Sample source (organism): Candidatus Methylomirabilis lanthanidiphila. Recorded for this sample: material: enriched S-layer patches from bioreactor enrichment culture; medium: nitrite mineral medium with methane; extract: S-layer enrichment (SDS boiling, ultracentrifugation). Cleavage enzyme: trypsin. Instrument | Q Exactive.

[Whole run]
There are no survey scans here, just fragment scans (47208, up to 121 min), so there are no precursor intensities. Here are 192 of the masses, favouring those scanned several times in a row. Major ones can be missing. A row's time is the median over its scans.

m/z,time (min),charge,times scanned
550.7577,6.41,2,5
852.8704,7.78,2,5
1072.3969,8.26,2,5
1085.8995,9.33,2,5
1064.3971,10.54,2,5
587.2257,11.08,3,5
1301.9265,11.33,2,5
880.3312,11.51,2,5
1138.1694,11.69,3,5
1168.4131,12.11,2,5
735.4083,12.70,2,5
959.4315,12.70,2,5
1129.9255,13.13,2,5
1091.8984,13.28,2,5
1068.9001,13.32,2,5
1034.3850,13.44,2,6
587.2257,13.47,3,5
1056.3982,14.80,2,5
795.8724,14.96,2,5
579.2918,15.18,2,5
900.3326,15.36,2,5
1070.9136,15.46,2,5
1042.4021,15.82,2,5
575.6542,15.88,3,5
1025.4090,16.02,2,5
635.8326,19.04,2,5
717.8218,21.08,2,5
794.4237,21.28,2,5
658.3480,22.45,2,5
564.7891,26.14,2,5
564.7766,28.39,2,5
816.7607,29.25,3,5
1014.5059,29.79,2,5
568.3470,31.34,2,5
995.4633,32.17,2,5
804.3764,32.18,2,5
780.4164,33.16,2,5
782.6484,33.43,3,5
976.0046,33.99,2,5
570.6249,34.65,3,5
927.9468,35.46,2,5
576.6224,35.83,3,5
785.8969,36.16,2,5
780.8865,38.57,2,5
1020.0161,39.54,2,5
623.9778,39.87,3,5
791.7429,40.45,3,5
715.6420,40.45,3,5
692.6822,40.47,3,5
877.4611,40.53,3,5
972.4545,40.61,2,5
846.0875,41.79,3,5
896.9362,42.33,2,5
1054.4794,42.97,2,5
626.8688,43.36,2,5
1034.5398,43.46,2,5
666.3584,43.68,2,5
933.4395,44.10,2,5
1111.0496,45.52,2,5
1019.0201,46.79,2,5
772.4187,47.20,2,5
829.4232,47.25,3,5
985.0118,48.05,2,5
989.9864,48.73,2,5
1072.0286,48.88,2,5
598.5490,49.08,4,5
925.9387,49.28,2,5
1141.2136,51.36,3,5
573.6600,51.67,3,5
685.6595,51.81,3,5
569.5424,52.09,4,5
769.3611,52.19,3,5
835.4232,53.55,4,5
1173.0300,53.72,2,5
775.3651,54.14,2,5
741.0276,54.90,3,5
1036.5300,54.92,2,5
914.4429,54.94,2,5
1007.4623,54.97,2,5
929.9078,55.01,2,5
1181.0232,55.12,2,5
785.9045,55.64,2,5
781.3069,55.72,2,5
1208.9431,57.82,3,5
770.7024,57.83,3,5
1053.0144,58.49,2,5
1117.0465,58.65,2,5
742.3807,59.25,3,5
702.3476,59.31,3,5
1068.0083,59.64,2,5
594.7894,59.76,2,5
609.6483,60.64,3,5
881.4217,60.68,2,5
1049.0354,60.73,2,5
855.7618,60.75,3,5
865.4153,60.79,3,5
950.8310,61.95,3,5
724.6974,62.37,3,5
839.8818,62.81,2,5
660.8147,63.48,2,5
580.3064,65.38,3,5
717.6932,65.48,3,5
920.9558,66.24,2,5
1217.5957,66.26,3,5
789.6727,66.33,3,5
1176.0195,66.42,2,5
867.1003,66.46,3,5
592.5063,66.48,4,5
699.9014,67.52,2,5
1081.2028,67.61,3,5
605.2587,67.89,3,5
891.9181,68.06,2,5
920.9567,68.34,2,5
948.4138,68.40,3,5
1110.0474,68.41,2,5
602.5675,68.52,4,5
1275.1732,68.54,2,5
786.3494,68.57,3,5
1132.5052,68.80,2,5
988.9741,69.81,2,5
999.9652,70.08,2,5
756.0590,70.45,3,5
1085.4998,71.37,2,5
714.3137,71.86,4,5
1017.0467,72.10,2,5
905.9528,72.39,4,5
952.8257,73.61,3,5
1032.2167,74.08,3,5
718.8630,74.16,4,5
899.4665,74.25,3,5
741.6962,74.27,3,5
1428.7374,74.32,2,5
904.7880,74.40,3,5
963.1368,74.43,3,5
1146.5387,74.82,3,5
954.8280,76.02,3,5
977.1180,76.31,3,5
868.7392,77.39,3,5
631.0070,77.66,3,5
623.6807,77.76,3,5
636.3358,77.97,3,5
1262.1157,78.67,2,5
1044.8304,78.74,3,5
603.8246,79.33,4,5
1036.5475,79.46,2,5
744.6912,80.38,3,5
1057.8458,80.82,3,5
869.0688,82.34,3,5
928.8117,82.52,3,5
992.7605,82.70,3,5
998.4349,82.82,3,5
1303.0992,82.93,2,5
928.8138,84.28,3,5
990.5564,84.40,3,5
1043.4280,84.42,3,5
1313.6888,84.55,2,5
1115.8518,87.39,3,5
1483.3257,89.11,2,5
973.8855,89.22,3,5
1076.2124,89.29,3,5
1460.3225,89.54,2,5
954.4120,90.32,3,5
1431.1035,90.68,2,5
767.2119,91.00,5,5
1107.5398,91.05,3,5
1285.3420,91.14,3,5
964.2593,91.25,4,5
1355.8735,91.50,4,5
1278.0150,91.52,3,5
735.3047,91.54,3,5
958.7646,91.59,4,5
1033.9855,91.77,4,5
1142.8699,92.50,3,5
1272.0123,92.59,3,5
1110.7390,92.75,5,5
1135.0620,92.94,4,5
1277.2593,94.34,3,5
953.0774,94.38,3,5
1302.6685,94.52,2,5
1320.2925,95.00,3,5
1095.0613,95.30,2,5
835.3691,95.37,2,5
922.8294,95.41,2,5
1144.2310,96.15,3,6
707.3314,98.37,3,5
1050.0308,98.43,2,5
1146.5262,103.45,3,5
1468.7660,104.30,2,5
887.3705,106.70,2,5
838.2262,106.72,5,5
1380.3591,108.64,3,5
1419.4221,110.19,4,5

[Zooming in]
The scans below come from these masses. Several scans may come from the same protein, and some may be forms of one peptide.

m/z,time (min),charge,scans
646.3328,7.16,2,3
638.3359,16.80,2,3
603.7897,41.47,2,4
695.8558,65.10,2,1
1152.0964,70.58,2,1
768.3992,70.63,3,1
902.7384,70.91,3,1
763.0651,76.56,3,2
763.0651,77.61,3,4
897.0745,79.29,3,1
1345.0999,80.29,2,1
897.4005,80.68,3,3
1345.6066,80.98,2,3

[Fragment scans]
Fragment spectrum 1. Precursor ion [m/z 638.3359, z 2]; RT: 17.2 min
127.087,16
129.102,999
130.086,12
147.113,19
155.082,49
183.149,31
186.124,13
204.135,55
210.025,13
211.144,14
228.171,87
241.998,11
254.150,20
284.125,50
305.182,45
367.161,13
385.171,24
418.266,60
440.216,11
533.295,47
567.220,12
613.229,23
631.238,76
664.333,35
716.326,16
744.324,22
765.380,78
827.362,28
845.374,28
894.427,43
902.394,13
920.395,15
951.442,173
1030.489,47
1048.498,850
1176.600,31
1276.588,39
Ranked matches:
1) VKPGETMDLTGK | 0.99
From: Methane monooxygenase (MELA_02441, A0A564ZMG2)
Peak labels: int PG-CO 127.087, y(1)-H2O 129.102, y(1)-NH3 130.086, y(1) 147.113, int PG 155.082, y(2)-H2O 186.124, y(2) 204.135, b(2)-NH3 211.144, b(2) 228.171, int PGE 284.125, y(3) 305.182, int PGET 385.171, y(4) 418.266, y(5) 533.295, int PGETMD 631.238, y(6) 664.333, y(7) 765.380, y(8) 894.427, y(9) 951.442, y(10)-H2O 1030.489, y(10) 1048.498, y(11) 1176.600

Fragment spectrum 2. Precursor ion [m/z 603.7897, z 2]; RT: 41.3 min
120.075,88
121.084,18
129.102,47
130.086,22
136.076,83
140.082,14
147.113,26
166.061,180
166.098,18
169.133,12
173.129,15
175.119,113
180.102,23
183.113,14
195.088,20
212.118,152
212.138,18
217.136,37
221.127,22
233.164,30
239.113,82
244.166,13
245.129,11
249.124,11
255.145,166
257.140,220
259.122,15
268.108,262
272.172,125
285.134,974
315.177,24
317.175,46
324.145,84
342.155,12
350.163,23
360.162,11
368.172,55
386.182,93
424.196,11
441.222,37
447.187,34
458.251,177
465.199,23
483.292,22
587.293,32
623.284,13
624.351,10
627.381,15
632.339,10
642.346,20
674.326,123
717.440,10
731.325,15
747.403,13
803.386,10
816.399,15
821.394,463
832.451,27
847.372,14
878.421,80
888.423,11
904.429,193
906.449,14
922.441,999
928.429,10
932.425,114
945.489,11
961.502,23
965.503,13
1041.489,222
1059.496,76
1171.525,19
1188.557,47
Ranked matches:
1) FHTFSEWPR | 0.99
From: Methane monooxygenase (MELA_02441, A0A564ZMG2)
Peak labels: y(1) 175.119, int TF-CO 221.127, int HT 239.113, int TF 249.124, y(2)-NH3 255.145, a(2) 257.140, y(2) 272.172, b(2) 285.134, b(3)-H2O 368.172, b(3) 386.182, y(3)-NH3 441.222, y(3) 458.251, int TFSE 465.199, y(4) 587.293, y(5) 674.326, y(6)-H2O 803.386, y(6) 821.394, y(7)-H2O 904.429, y(7) 922.441, y(8)-H2O 1041.489, y(8) 1059.496

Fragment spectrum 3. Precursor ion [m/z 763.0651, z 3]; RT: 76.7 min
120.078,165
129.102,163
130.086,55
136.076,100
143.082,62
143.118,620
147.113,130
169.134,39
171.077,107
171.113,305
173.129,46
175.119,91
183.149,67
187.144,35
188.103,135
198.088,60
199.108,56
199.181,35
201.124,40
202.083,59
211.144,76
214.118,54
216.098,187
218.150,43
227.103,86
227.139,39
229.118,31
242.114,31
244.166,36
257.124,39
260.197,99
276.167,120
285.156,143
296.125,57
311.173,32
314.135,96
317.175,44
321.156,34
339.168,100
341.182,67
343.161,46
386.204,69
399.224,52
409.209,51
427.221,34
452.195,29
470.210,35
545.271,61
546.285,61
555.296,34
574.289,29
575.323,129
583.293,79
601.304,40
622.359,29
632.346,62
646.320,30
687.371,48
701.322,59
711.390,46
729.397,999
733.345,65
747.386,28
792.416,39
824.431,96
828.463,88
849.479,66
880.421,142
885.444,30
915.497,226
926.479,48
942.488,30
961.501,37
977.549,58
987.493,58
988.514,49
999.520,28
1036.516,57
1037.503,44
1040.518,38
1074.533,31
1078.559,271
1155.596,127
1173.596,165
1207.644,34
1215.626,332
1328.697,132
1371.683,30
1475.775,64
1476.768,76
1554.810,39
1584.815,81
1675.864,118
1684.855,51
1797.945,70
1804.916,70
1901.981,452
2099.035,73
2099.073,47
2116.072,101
Ranked matches:
1) AVNTPESIFLHYSVPGPSMLK | 0.99
From: Methane monooxygenase (MELA_02441, A0A564ZMG2)
Peak labels: imm F 120.078, y(1)-H2O 129.102, y(1)-NH3 130.086, imm Y 136.076, a(2) 143.118, y(1) 147.113, b(2) 171.113, int SI-CO 173.129, int NT-CO 188.103, int NT-H2O 198.088, int TP 199.108, int SI 201.124, int VN 214.118, int NT 216.098, int PE 227.103, int GPS 242.114, y(2) 260.197, b(3) 285.156, int PES-H2O 296.125, int PES 314.135, int PGPS 339.168, int SVPG 341.182, b(4) 386.204, int PESI 427.221, int PGPSM 470.210, int PESIF 574.289, y(5) 575.323, int PGPSML 583.293, y(6) 632.346, int PESIFL 687.371, y(7)-H2O 711.390, y(7) 729.397, y(8) 828.463, y(9) 915.497, y(17)-H2O++ 942.488, y(10) 1078.559, y(11) 1215.626, y(12) 1328.697, y(13) 1475.775, y(13) isotope 1476.768, y(16) 1804.916, y(17) 1901.981, y(19)-H2O 2099.073

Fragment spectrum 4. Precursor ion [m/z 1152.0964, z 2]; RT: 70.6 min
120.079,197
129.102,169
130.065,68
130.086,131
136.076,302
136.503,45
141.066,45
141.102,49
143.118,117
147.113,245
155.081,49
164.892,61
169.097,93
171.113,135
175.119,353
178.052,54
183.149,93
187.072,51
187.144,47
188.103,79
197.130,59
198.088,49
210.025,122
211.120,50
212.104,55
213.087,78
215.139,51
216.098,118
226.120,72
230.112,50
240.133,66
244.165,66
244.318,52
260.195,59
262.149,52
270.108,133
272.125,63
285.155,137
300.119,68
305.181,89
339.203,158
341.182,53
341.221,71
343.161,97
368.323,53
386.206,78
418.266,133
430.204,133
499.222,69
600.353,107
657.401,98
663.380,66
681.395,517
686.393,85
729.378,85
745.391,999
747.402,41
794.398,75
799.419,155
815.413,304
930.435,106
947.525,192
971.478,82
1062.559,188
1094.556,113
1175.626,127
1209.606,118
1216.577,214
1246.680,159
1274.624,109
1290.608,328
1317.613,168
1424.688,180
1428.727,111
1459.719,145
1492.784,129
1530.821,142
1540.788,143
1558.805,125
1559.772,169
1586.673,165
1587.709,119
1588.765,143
Compared with scan 3, this peptide measures about 16.00 Da heavier. Shared peaks include scan 3's b(2), b(3), b(4), y(1) and y(2). Shifted by that mass: that scan's y(7) to 745.391, y(10) to 1094.556.
Ranked matches:
1) AVNTPESIFLHYSVPGPSM(+15.99)LK | 0.80
2) AVNTPESIFLHYSVP(+15.99)GPSMLK | 0.10
From: Methane monooxygenase (MELA_02441, A0A564ZMG2)
Peak labels for the leading candidate: imm F 120.079, y(1)-H2O 129.102, y(1)-NH3 130.086, imm Y 136.076, a(2) 143.118, y(1) 147.113, b(2) 171.113, y(2) 260.195, b(3) 285.155, int SVPG 341.182, b(4) 386.206, y(7)-CH4SO 681.395, y(7) 745.391, b(8)-H2O 794.398, y(10) 1094.556, b(11) 1209.606, b(13) 1459.719, b(14)-H2O 1540.788, b(14) 1558.805

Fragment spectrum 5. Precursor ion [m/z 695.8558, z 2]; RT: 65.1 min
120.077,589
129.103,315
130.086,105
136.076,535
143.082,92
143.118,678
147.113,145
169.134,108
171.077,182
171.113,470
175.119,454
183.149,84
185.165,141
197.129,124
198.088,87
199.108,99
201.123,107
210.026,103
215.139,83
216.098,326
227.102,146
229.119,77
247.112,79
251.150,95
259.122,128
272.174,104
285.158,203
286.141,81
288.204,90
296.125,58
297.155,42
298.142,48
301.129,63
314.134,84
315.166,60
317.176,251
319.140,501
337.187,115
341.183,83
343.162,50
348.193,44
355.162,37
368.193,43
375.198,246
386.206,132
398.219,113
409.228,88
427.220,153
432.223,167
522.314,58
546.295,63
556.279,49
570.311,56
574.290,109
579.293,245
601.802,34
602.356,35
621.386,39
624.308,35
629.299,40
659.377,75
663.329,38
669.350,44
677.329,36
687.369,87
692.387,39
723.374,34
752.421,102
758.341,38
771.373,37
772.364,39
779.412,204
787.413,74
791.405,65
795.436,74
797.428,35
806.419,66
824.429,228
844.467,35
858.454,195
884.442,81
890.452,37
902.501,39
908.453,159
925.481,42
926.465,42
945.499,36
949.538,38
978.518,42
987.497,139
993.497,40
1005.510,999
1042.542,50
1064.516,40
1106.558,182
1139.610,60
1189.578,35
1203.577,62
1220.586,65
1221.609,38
Against scan 3, this peptide measures about 896.48 Da lighter. The peaks in common include scan 3's b(2), b(3) and b(4). Shifted by that mass: that scan's y(12) to 432.223 (y(3) here), y(13) to 579.293 (y(4) here), y(16) to 908.453 (y(7) here), y(17) to 1005.510 (y(8) here).
Ranked matches:
1) AVNTPESIFLHY | 0.99
From: Methane monooxygenase (MELA_02441, A0A564ZMG2)
Peak labels: imm Y 136.076, a(2) 143.118, b(2) 171.113, b(3) 285.158, int PES-H2O 296.125, int VNT-H2O 297.155, y(2)-H2O 301.129, int PES 314.134, int VNT 315.166, y(2) 319.140, int SIF 348.193, b(4)-H2O 368.193, b(4) 386.206, int FLH 398.219, int PESI 427.220, y(3) 432.223, int PESIF 574.290, y(4) 579.293, y(10)-H2O++ 601.802, int PESIFL 687.369, y(5) 692.387, y(6) 779.412, y(7)-H2O 890.452, y(7) 908.453, y(8)-H2O 987.497, y(8) 1005.510, y(9) 1106.558, y(10)-NH3 1203.577, y(10) 1220.586

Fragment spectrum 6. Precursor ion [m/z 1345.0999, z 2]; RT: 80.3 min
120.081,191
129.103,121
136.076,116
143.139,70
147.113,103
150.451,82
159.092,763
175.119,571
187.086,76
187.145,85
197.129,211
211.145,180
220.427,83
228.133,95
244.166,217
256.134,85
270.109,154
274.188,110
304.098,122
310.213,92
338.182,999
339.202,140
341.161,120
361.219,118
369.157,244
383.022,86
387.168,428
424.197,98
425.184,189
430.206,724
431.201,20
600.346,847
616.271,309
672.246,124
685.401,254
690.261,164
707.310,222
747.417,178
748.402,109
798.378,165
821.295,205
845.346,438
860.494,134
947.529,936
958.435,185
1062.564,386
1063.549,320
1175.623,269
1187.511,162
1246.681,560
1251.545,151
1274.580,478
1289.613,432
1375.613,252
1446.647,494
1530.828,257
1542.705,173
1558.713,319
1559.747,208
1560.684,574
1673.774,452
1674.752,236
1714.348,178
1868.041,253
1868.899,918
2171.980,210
Ranked matches:
1) EAWMNGMPVINATSTQLGGDYDYR | 0.90
From: Methane monooxygenase (MELA_02441, A0A564ZMG2)
Peak labels: imm Y 136.076, imm W 159.092, y(1) 175.119, int LGG 228.133, int PVI 310.213, y(2) 338.182, b(3)-H2O 369.157, b(3) 387.168, y(4) 616.271, b(6)-NH3 672.246, y(7) 845.346, y(8) 958.435, y(10) 1187.511, y(11) 1274.580, y(12) 1375.613, y(13) 1446.647, y(14)-H2O 1542.705, y(14) 1560.684, y(15) 1673.774, y(20) 2171.980

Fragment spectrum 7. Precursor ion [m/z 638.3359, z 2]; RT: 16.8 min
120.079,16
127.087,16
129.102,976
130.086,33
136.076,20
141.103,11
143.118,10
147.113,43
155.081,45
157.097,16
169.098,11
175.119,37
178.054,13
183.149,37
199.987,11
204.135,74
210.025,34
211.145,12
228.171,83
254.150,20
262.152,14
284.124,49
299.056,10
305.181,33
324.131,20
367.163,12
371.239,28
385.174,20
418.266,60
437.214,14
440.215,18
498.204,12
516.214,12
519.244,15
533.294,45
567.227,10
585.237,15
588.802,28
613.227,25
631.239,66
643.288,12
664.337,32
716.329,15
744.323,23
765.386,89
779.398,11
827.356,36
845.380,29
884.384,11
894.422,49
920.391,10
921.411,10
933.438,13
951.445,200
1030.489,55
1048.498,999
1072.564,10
The same precursor as scan 1 and at about the same time. Shared peaks include that scan's y(3), y(4), y(5), y(6), y(7), y(8), y(9) and y(10).
Ranked matches:
1) VKPGETMDLTGK | 0.99
From: Methane monooxygenase (MELA_02441, A0A564ZMG2)
Peak labels: int PG-CO 127.087, y(1)-H2O 129.102, y(1)-NH3 130.086, y(1) 147.113, int PG 155.081, y(2) 204.135, b(2)-NH3 211.145, b(2) 228.171, int PGE 284.124, y(3) 305.181, int PGET 385.174, y(4) 418.266, int PGETM 516.214, y(5) 533.294, y(11)++ 588.802, int PGETMD 631.239, y(6) 664.337, y(7) 765.386, y(8) 894.422, y(9)-H2O 933.438, y(9) 951.445, y(10)-H2O 1030.489, y(10) 1048.498

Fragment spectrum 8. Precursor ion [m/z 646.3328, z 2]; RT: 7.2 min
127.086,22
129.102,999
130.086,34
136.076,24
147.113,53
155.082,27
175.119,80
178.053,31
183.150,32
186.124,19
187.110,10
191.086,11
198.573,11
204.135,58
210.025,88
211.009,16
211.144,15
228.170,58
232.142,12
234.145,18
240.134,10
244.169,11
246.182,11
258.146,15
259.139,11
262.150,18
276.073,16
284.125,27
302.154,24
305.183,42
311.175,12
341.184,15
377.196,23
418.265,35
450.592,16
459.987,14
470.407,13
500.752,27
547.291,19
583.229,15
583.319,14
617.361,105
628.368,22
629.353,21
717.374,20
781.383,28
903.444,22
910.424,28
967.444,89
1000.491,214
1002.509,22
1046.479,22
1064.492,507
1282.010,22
Relative to scan 1, the neutral mass is about 15.99 Da heavier. Recurring here: scan 1's b(2), y(1), y(2), y(3) and y(4). Shifted by that mass: that scan's y(7) to 781.383, y(8) to 910.424, y(9) to 967.444, y(10) to 1064.492.
Ranked matches:
1) VKPGETM(+15.99)DLTGK | 0.99
From: Methane monooxygenase (MELA_02441, A0A564ZMG2)
Peak labels: y(1)-H2O 129.102, y(1)-NH3 130.086, y(1) 147.113, y(2)-H2O 186.124, y(2)-NH3 187.110, y(2) 204.135, b(2)-NH3 211.144, b(2) 228.170, int PGE 284.125, y(3) 305.183, y(4) 418.265, y(7)-CH4SO 717.374, y(7) 781.383, y(9)-CH4SO 903.444, y(8) 910.424, y(9) 967.444, y(10)-CH4SO 1000.491, y(10)-H2O 1046.479, y(10) 1064.492

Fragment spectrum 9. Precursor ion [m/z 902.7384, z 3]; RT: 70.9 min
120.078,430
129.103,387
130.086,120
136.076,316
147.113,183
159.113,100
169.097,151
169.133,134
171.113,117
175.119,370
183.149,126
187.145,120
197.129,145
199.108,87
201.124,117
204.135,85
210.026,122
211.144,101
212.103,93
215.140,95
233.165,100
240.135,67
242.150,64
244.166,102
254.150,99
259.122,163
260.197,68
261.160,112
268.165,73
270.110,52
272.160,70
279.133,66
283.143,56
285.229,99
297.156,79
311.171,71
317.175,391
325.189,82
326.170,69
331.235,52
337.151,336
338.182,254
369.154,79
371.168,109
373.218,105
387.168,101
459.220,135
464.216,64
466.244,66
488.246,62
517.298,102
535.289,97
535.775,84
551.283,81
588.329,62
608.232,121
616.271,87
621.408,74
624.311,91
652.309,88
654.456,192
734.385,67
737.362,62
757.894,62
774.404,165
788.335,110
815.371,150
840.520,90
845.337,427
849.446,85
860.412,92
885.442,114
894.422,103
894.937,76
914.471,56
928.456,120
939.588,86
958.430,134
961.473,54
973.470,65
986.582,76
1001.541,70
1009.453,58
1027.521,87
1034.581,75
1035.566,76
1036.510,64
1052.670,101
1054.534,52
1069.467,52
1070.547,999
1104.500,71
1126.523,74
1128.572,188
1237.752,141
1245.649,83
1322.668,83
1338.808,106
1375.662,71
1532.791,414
Ranked matches:
1) EAWM(+15.99)N(+0.98)GMPVINATSTQLGGDYDYR | 0.45
2) EAWMNGM(+15.99)PVINATSTQLGGDYDYR picked at isotope +1 | 0.20
3) EAWM(+15.99)NGMPVINATSTQLGGDYDYR picked at isotope +1 | 0.15
4) EAWM(+15.99)NGMPVIN(+0.98)ATSTQLGGDYDYR | 0.05
From: Methane monooxygenase (MELA_02441, A0A564ZMG2)
Peak labels for the leading candidate: imm Y 136.076, y(1) 175.119, y(2) 338.182, b(3)-H2O 369.154, b(3) 387.168, y(4) 616.271, y(6) 788.335, y(7) 845.337, y(8) 958.430, y(9)-NH3 1069.467

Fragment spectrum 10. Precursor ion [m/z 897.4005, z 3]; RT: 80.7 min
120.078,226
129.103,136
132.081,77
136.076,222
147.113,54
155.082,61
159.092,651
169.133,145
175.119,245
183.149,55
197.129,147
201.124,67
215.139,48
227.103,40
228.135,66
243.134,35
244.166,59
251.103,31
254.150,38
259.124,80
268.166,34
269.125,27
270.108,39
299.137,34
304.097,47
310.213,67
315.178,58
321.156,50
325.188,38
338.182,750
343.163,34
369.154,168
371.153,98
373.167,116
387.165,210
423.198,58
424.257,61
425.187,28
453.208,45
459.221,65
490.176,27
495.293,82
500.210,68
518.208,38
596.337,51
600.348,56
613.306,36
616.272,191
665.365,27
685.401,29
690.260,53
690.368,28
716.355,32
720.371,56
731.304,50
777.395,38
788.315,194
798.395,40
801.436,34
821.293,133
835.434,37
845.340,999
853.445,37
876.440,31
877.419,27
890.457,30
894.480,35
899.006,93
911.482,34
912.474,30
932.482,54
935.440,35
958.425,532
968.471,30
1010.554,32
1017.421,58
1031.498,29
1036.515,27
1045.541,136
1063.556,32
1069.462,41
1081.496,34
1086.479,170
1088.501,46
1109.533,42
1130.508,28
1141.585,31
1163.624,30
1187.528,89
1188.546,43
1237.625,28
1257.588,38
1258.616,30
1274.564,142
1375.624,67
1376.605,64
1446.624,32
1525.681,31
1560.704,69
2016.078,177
Compared with scan 6, the neutral mass is about 0.99 Da heavier. Shared peaks include that scan's y(4), y(7), y(8), y(10), y(11), y(12), y(13) and y(14).
Ranked matches:
1) EAWMN(+0.98)GMPVINATSTQLGGDYDYR | 0.98
From: Methane monooxygenase (MELA_02441, A0A564ZMG2)
Peak labels: imm Y 136.076, imm W 159.092, int PV-CO 169.133, y(1) 175.119, int PV 197.129, int IN 228.135, int MN(+0.98)G 304.097, int PVI 310.213, y(2)-NH3 321.156, y(2) 338.182, int LGGD 343.163, b(3)-H2O 369.154, b(3) 387.165, int PVIN 424.257, y(3) 453.208, int WMN(+0.98)G 490.176, int PVINA 495.293, b(4) 518.208, int PVINAT 596.337, y(4) 616.272, b(6) 690.260, y(5) 731.304, y(6) 788.315, b(7) 821.293, y(7) 845.340, y(17)++ 935.440, y(8) 958.425, b(9) 1017.421, y(9)-NH3 1069.462, y(9) 1086.479, b(10) 1130.508, y(10) 1187.528, y(11) 1274.564, y(12) 1375.624, y(13) 1446.624, y(14) 1560.704

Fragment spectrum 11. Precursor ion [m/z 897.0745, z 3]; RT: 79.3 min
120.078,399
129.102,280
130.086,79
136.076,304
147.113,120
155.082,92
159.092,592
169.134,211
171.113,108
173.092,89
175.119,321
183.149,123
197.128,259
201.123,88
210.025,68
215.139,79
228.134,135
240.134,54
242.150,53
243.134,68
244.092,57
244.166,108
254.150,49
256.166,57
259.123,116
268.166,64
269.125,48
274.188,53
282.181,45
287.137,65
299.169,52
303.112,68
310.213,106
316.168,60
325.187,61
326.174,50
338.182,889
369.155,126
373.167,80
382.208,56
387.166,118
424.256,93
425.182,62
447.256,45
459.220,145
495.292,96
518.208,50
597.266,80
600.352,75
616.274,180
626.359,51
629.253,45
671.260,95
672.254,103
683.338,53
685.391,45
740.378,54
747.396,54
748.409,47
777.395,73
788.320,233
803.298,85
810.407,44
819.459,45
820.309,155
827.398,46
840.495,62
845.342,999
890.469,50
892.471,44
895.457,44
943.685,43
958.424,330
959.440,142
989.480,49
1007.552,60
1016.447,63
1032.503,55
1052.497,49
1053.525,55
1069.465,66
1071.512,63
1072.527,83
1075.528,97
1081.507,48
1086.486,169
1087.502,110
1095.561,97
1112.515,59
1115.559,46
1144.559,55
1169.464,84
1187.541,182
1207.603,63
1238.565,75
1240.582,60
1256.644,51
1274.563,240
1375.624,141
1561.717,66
The same neutral mass as scan 6, at another charge. The peaks in common include that scan's b(3), y(1), y(2), y(4), y(7), y(8), y(11) and y(12).
Ranked matches:
1) EAWMNGMPVINATSTQLGGDYDYR | 0.99
From: Methane monooxygenase (MELA_02441, A0A564ZMG2)
Peak labels: imm Y 136.076, imm W 159.092, int PV-CO 169.134, int LG 171.113, a(2) 173.092, y(1) 175.119, int PV 197.128, int IN 228.134, int QL 242.150, int NAT-H2O 269.125, int NAT 287.137, int INA 299.169, int MNG 303.112, int PVI 310.213, y(2) 338.182, b(3)-H2O 369.155, b(3) 387.166, int PVIN 424.256, int PVINA 495.292, b(4) 518.208, y(4) 616.274, b(6)-H2O 671.260, y(6) 788.320, b(7) 820.309, y(7) 845.342, y(8) 958.424, y(9)-NH3 1069.465, y(9) 1086.486, y(10) 1187.541, y(11) 1274.563, y(12) 1375.624

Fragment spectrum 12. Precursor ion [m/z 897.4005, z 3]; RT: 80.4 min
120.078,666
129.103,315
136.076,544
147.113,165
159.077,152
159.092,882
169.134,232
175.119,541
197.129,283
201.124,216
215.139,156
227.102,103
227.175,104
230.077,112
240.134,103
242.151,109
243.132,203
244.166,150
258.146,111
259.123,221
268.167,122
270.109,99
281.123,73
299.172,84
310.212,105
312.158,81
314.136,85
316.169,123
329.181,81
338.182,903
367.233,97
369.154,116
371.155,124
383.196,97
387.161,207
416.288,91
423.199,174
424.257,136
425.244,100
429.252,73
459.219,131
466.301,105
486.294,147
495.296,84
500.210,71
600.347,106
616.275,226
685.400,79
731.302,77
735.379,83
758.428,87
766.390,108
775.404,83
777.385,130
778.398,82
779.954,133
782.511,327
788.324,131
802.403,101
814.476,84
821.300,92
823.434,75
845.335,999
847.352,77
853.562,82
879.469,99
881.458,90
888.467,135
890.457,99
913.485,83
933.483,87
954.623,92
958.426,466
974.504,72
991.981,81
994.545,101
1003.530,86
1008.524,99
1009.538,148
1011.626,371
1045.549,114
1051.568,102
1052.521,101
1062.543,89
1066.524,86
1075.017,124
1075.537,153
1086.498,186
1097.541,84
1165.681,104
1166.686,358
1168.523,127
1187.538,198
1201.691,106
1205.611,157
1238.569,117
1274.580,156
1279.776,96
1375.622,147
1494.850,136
The same precursor as scan 10 and at about the same time. Shared peaks include that scan's y(5), y(6), y(7), y(8), y(9), y(10), y(11) and y(12).
Ranked matches:
1) EAWMN(+0.98)GMPVINATSTQLGGDYDYR | 0.90
From: Methane monooxygenase (MELA_02441, A0A564ZMG2)
Peak labels: imm Y 136.076, imm W 159.092, y(1) 175.119, int GGD 230.077, int INA 299.172, int PVI 310.212, y(2) 338.182, b(3)-H2O 369.154, b(3) 387.161, int PVIN 424.257, int PVINA 495.296, y(4) 616.275, y(5) 731.302, y(6) 788.324, b(7) 821.300, y(7) 845.335, y(8) 958.426, y(18)-H2O++ 991.981, y(9) 1086.498, y(10) 1187.538, y(11) 1274.580, y(12) 1375.622

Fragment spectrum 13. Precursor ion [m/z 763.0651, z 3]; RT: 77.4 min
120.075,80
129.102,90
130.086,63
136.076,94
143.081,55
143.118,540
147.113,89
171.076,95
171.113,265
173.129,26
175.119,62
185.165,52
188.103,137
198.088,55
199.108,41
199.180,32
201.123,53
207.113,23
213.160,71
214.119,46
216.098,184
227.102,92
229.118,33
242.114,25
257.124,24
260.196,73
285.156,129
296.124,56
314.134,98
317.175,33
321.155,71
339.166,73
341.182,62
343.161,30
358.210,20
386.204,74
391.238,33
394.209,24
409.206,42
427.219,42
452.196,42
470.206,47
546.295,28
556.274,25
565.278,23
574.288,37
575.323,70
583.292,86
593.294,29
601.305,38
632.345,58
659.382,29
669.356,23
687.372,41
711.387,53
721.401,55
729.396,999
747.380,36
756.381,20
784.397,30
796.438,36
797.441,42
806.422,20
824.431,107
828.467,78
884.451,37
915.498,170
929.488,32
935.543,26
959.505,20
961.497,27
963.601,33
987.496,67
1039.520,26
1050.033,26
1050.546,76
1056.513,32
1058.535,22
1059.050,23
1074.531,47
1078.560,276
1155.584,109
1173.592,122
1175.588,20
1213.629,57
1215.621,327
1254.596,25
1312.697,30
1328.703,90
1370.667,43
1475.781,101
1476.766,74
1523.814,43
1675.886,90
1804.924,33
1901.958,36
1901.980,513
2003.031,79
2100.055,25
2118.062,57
Same precursor as scan 3. The peaks in common include scan 3's y(8), y(9), y(10), y(11), y(12), y(13), y(16) and y(17).
Ranked matches:
1) AVNTPESIFLHYSVPGPSMLK | 0.99
From: Methane monooxygenase (MELA_02441, A0A564ZMG2)
Peak labels: y(1)-H2O 129.102, y(1)-NH3 130.086, imm Y 136.076, a(2) 143.118, y(1) 147.113, b(2) 171.113, int SI-CO 173.129, int NT-CO 188.103, int NT-H2O 198.088, int TP 199.108, int SI 201.123, int VN 214.119, int NT 216.098, int PE 227.102, int GPS 242.114, y(2) 260.196, b(3) 285.156, int PES-H2O 296.124, int PES 314.134, int PGPS 339.166, int SVPG 341.182, a(4) 358.210, b(4) 386.204, y(3) 391.238, int PESI 427.219, int PGPSM 470.206, int PESIF 574.288, y(5) 575.323, int PGPSML 583.292, y(6) 632.345, int PESIFL 687.372, y(7)-H2O 711.387, y(7) 729.396, y(8) 828.467, y(9) 915.498, y(19)-H2O++ 1050.033, y(19)++ 1059.050, y(10) 1078.560, y(11) 1215.621, y(12) 1328.703, y(13) 1475.781, y(15) 1675.886, y(16) 1804.924, y(17) 1901.980, y(18) 2003.031, y(19)-NH3 2100.055

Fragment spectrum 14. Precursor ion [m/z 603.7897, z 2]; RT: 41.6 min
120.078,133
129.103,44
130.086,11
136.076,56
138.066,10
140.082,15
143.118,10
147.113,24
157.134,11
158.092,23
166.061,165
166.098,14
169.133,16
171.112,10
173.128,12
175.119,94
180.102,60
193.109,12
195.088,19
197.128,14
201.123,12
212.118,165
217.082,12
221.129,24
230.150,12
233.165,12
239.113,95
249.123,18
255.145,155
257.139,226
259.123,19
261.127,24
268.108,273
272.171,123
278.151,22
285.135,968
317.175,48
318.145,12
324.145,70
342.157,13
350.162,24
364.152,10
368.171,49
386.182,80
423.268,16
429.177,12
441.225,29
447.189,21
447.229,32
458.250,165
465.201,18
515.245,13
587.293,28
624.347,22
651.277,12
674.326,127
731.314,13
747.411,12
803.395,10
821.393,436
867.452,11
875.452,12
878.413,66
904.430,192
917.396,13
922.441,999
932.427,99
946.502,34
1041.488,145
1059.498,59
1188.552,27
Same precursor as scan 2 and at about the same time. Shared peaks include that scan's y(1), y(2), y(3), y(4), y(5), y(6), y(7) and y(8).
Ranked matches:
1) FHTFSEWPR | 0.99
From: Methane monooxygenase (MELA_02441, A0A564ZMG2)
Peak labels: y(1)-NH3 158.092, y(1) 175.119, int SE 217.082, int TF-CO 221.129, int HT 239.113, int TF 249.123, y(2)-NH3 255.145, a(2) 257.139, y(2) 272.171, b(2) 285.135, int FSE 364.152, b(3)-H2O 368.171, b(3) 386.182, y(3)-NH3 441.225, y(3) 458.250, int TFSE 465.201, b(4)-H2O 515.245, y(4) 587.293, y(5) 674.326, b(6)-H2O 731.314, y(6) 821.393, y(7)-H2O 904.430, b(7)-H2O 917.396, y(7) 922.441, y(8)-H2O 1041.488, y(8) 1059.498

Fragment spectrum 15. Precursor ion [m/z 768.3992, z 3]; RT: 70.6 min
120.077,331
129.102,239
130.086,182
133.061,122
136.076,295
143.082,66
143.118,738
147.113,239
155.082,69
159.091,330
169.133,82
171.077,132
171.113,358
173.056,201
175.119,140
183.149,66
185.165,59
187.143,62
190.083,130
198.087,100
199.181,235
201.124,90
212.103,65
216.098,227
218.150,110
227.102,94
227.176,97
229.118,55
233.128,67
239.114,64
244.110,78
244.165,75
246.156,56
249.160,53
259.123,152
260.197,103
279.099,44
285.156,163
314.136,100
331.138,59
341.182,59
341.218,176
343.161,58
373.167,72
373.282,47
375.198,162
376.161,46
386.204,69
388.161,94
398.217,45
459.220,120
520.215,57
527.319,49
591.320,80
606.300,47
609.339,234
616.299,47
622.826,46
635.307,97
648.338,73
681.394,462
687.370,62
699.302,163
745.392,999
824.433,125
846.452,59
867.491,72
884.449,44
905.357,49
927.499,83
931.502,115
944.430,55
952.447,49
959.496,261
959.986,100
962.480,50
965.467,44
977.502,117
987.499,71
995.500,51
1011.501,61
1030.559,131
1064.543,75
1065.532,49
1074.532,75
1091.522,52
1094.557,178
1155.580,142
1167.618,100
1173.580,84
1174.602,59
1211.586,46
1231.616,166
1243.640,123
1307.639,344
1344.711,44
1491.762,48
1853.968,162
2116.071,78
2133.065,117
Compared with scan 3, this peptide measures about 16.00 Da heavier. Shared peaks include scan 3's b(2), b(3), b(4), y(1) and y(2). Shifted by that mass: that scan's y(5) to 591.320, y(6) to 648.338, y(7) to 745.392, y(9) to 931.502, y(10) to 1094.557.
Ranked matches:
1) AVNTPESIFLHYSVPGPSM(+15.99)LK | 0.98
From: Methane monooxygenase (MELA_02441, A0A564ZMG2)
Peak labels: y(1)-H2O 129.102, y(1)-NH3 130.086, imm Y 136.076, a(2) 143.118, y(1) 147.113, b(2) 171.113, y(2) 260.197, b(3) 285.156, int PES 314.136, int SVPG 341.182, b(4) 386.204, int HYS 388.161, int FLH 398.217, y(5)-CH4SO 527.319, y(5) 591.320, y(6) 648.338, y(7)-CH4SO 681.394, int PESIFL 687.370, y(7) 745.392, y(15)++ 846.452, y(9)-CH4SO 867.491, y(9) 931.502, y(10)-CH4SO 1030.559, y(10) 1094.557, y(11)-CH4SO 1167.618, y(11) 1231.616, y(12) 1344.711, y(13) 1491.762, y(19) 2133.065

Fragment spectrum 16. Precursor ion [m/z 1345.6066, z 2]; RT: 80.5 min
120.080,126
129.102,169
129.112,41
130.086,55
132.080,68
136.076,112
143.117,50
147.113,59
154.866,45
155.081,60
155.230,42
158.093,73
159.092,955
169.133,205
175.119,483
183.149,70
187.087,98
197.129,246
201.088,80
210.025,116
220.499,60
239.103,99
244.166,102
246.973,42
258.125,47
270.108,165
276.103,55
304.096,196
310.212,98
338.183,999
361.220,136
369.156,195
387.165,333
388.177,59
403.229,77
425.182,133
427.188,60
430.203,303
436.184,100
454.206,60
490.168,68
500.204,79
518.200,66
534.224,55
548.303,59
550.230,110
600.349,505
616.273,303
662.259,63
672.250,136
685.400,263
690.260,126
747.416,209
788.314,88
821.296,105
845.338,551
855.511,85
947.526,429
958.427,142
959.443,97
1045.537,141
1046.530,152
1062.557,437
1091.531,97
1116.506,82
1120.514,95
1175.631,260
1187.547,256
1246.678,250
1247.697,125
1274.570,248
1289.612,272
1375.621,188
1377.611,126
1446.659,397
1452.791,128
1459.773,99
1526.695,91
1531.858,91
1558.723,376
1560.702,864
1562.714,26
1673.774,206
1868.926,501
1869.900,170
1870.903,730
The same neutral mass as scan 10, in a different charge state and at about the same time. The peaks in common include scan 10's y(4), y(6), y(7), y(8), y(10), y(11), y(12) and y(14).
Ranked matches:
1) EAWMN(+0.98)GMPVINATSTQLGGDYDYR | 0.90
From: Methane monooxygenase (MELA_02441, A0A564ZMG2)
Peak labels: imm Y 136.076, y(1)-NH3 158.093, imm W 159.092, int PV-CO 169.133, y(1) 175.119, int PV 197.129, b(2) 201.088, int AW 258.125, int MN(+0.98)G 304.096, int PVI 310.212, y(2) 338.183, b(3)-H2O 369.156, b(3) 387.165, y(3)-NH3 436.184, b(4)-H2O 500.204, b(4) 518.200, y(4) 616.273, a(6) 662.259, b(6)-H2O 672.250, b(6) 690.260, y(6) 788.314, b(7) 821.296, y(7) 845.338, y(8) 958.427, y(10) 1187.547, y(11) 1274.570, y(12) 1375.621, y(13) 1446.659, y(14) 1560.702, y(15) 1673.774, y(17) 1869.900

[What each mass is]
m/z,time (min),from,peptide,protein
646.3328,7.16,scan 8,VKPGETM(+15.99)DLTGK,Methane monooxygenase (A0A564ZMG2)
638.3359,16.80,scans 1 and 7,VKPGETMDLTGK,Methane monooxygenase (A0A564ZMG2)
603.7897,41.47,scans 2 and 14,FHTFSEWPR,Methane monooxygenase (A0A564ZMG2)
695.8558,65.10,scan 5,AVNTPESIFLHY,Methane monooxygenase (A0A564ZMG2)
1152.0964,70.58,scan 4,AVNTPESIFLHYSVPGPSM(+15.99)LK (site uncertain),Methane monooxygenase (A0A564ZMG2)
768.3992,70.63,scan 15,AVNTPESIFLHYSVPGPSM(+15.99)LK,Methane monooxygenase (A0A564ZMG2)
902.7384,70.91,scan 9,EAWM(+15.99)N(+0.98)GMPVINATSTQLGGDYDYR (modification uncertain),Methane monooxygenase (A0A564ZMG2)
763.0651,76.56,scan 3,AVNTPESIFLHYSVPGPSMLK,Methane monooxygenase (A0A564ZMG2)
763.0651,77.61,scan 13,AVNTPESIFLHYSVPGPSMLK,Methane monooxygenase (A0A564ZMG2)
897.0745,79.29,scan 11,EAWMNGMPVINATSTQLGGDYDYR,Methane monooxygenase (A0A564ZMG2)
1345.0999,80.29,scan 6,EAWMNGMPVINATSTQLGGDYDYR,Methane monooxygenase (A0A564ZMG2)
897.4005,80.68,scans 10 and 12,EAWMN(+0.98)GMPVINATSTQLGGDYDYR,Methane monooxygenase (A0A564ZMG2)
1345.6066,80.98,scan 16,EAWMN(+0.98)GMPVINATSTQLGGDYDYR,Methane monooxygenase (A0A564ZMG2)

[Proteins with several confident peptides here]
- Scans 1, 2, 3, 4, 5, 6, 7, 8, 9, 10, 11, 12, 13, 14, 15 and 16: 5 peptides of Methane monooxygenase (MELA_02441, A0A564ZMG2). These scans cover residues 53-94 and 96-119 of its 423 residues.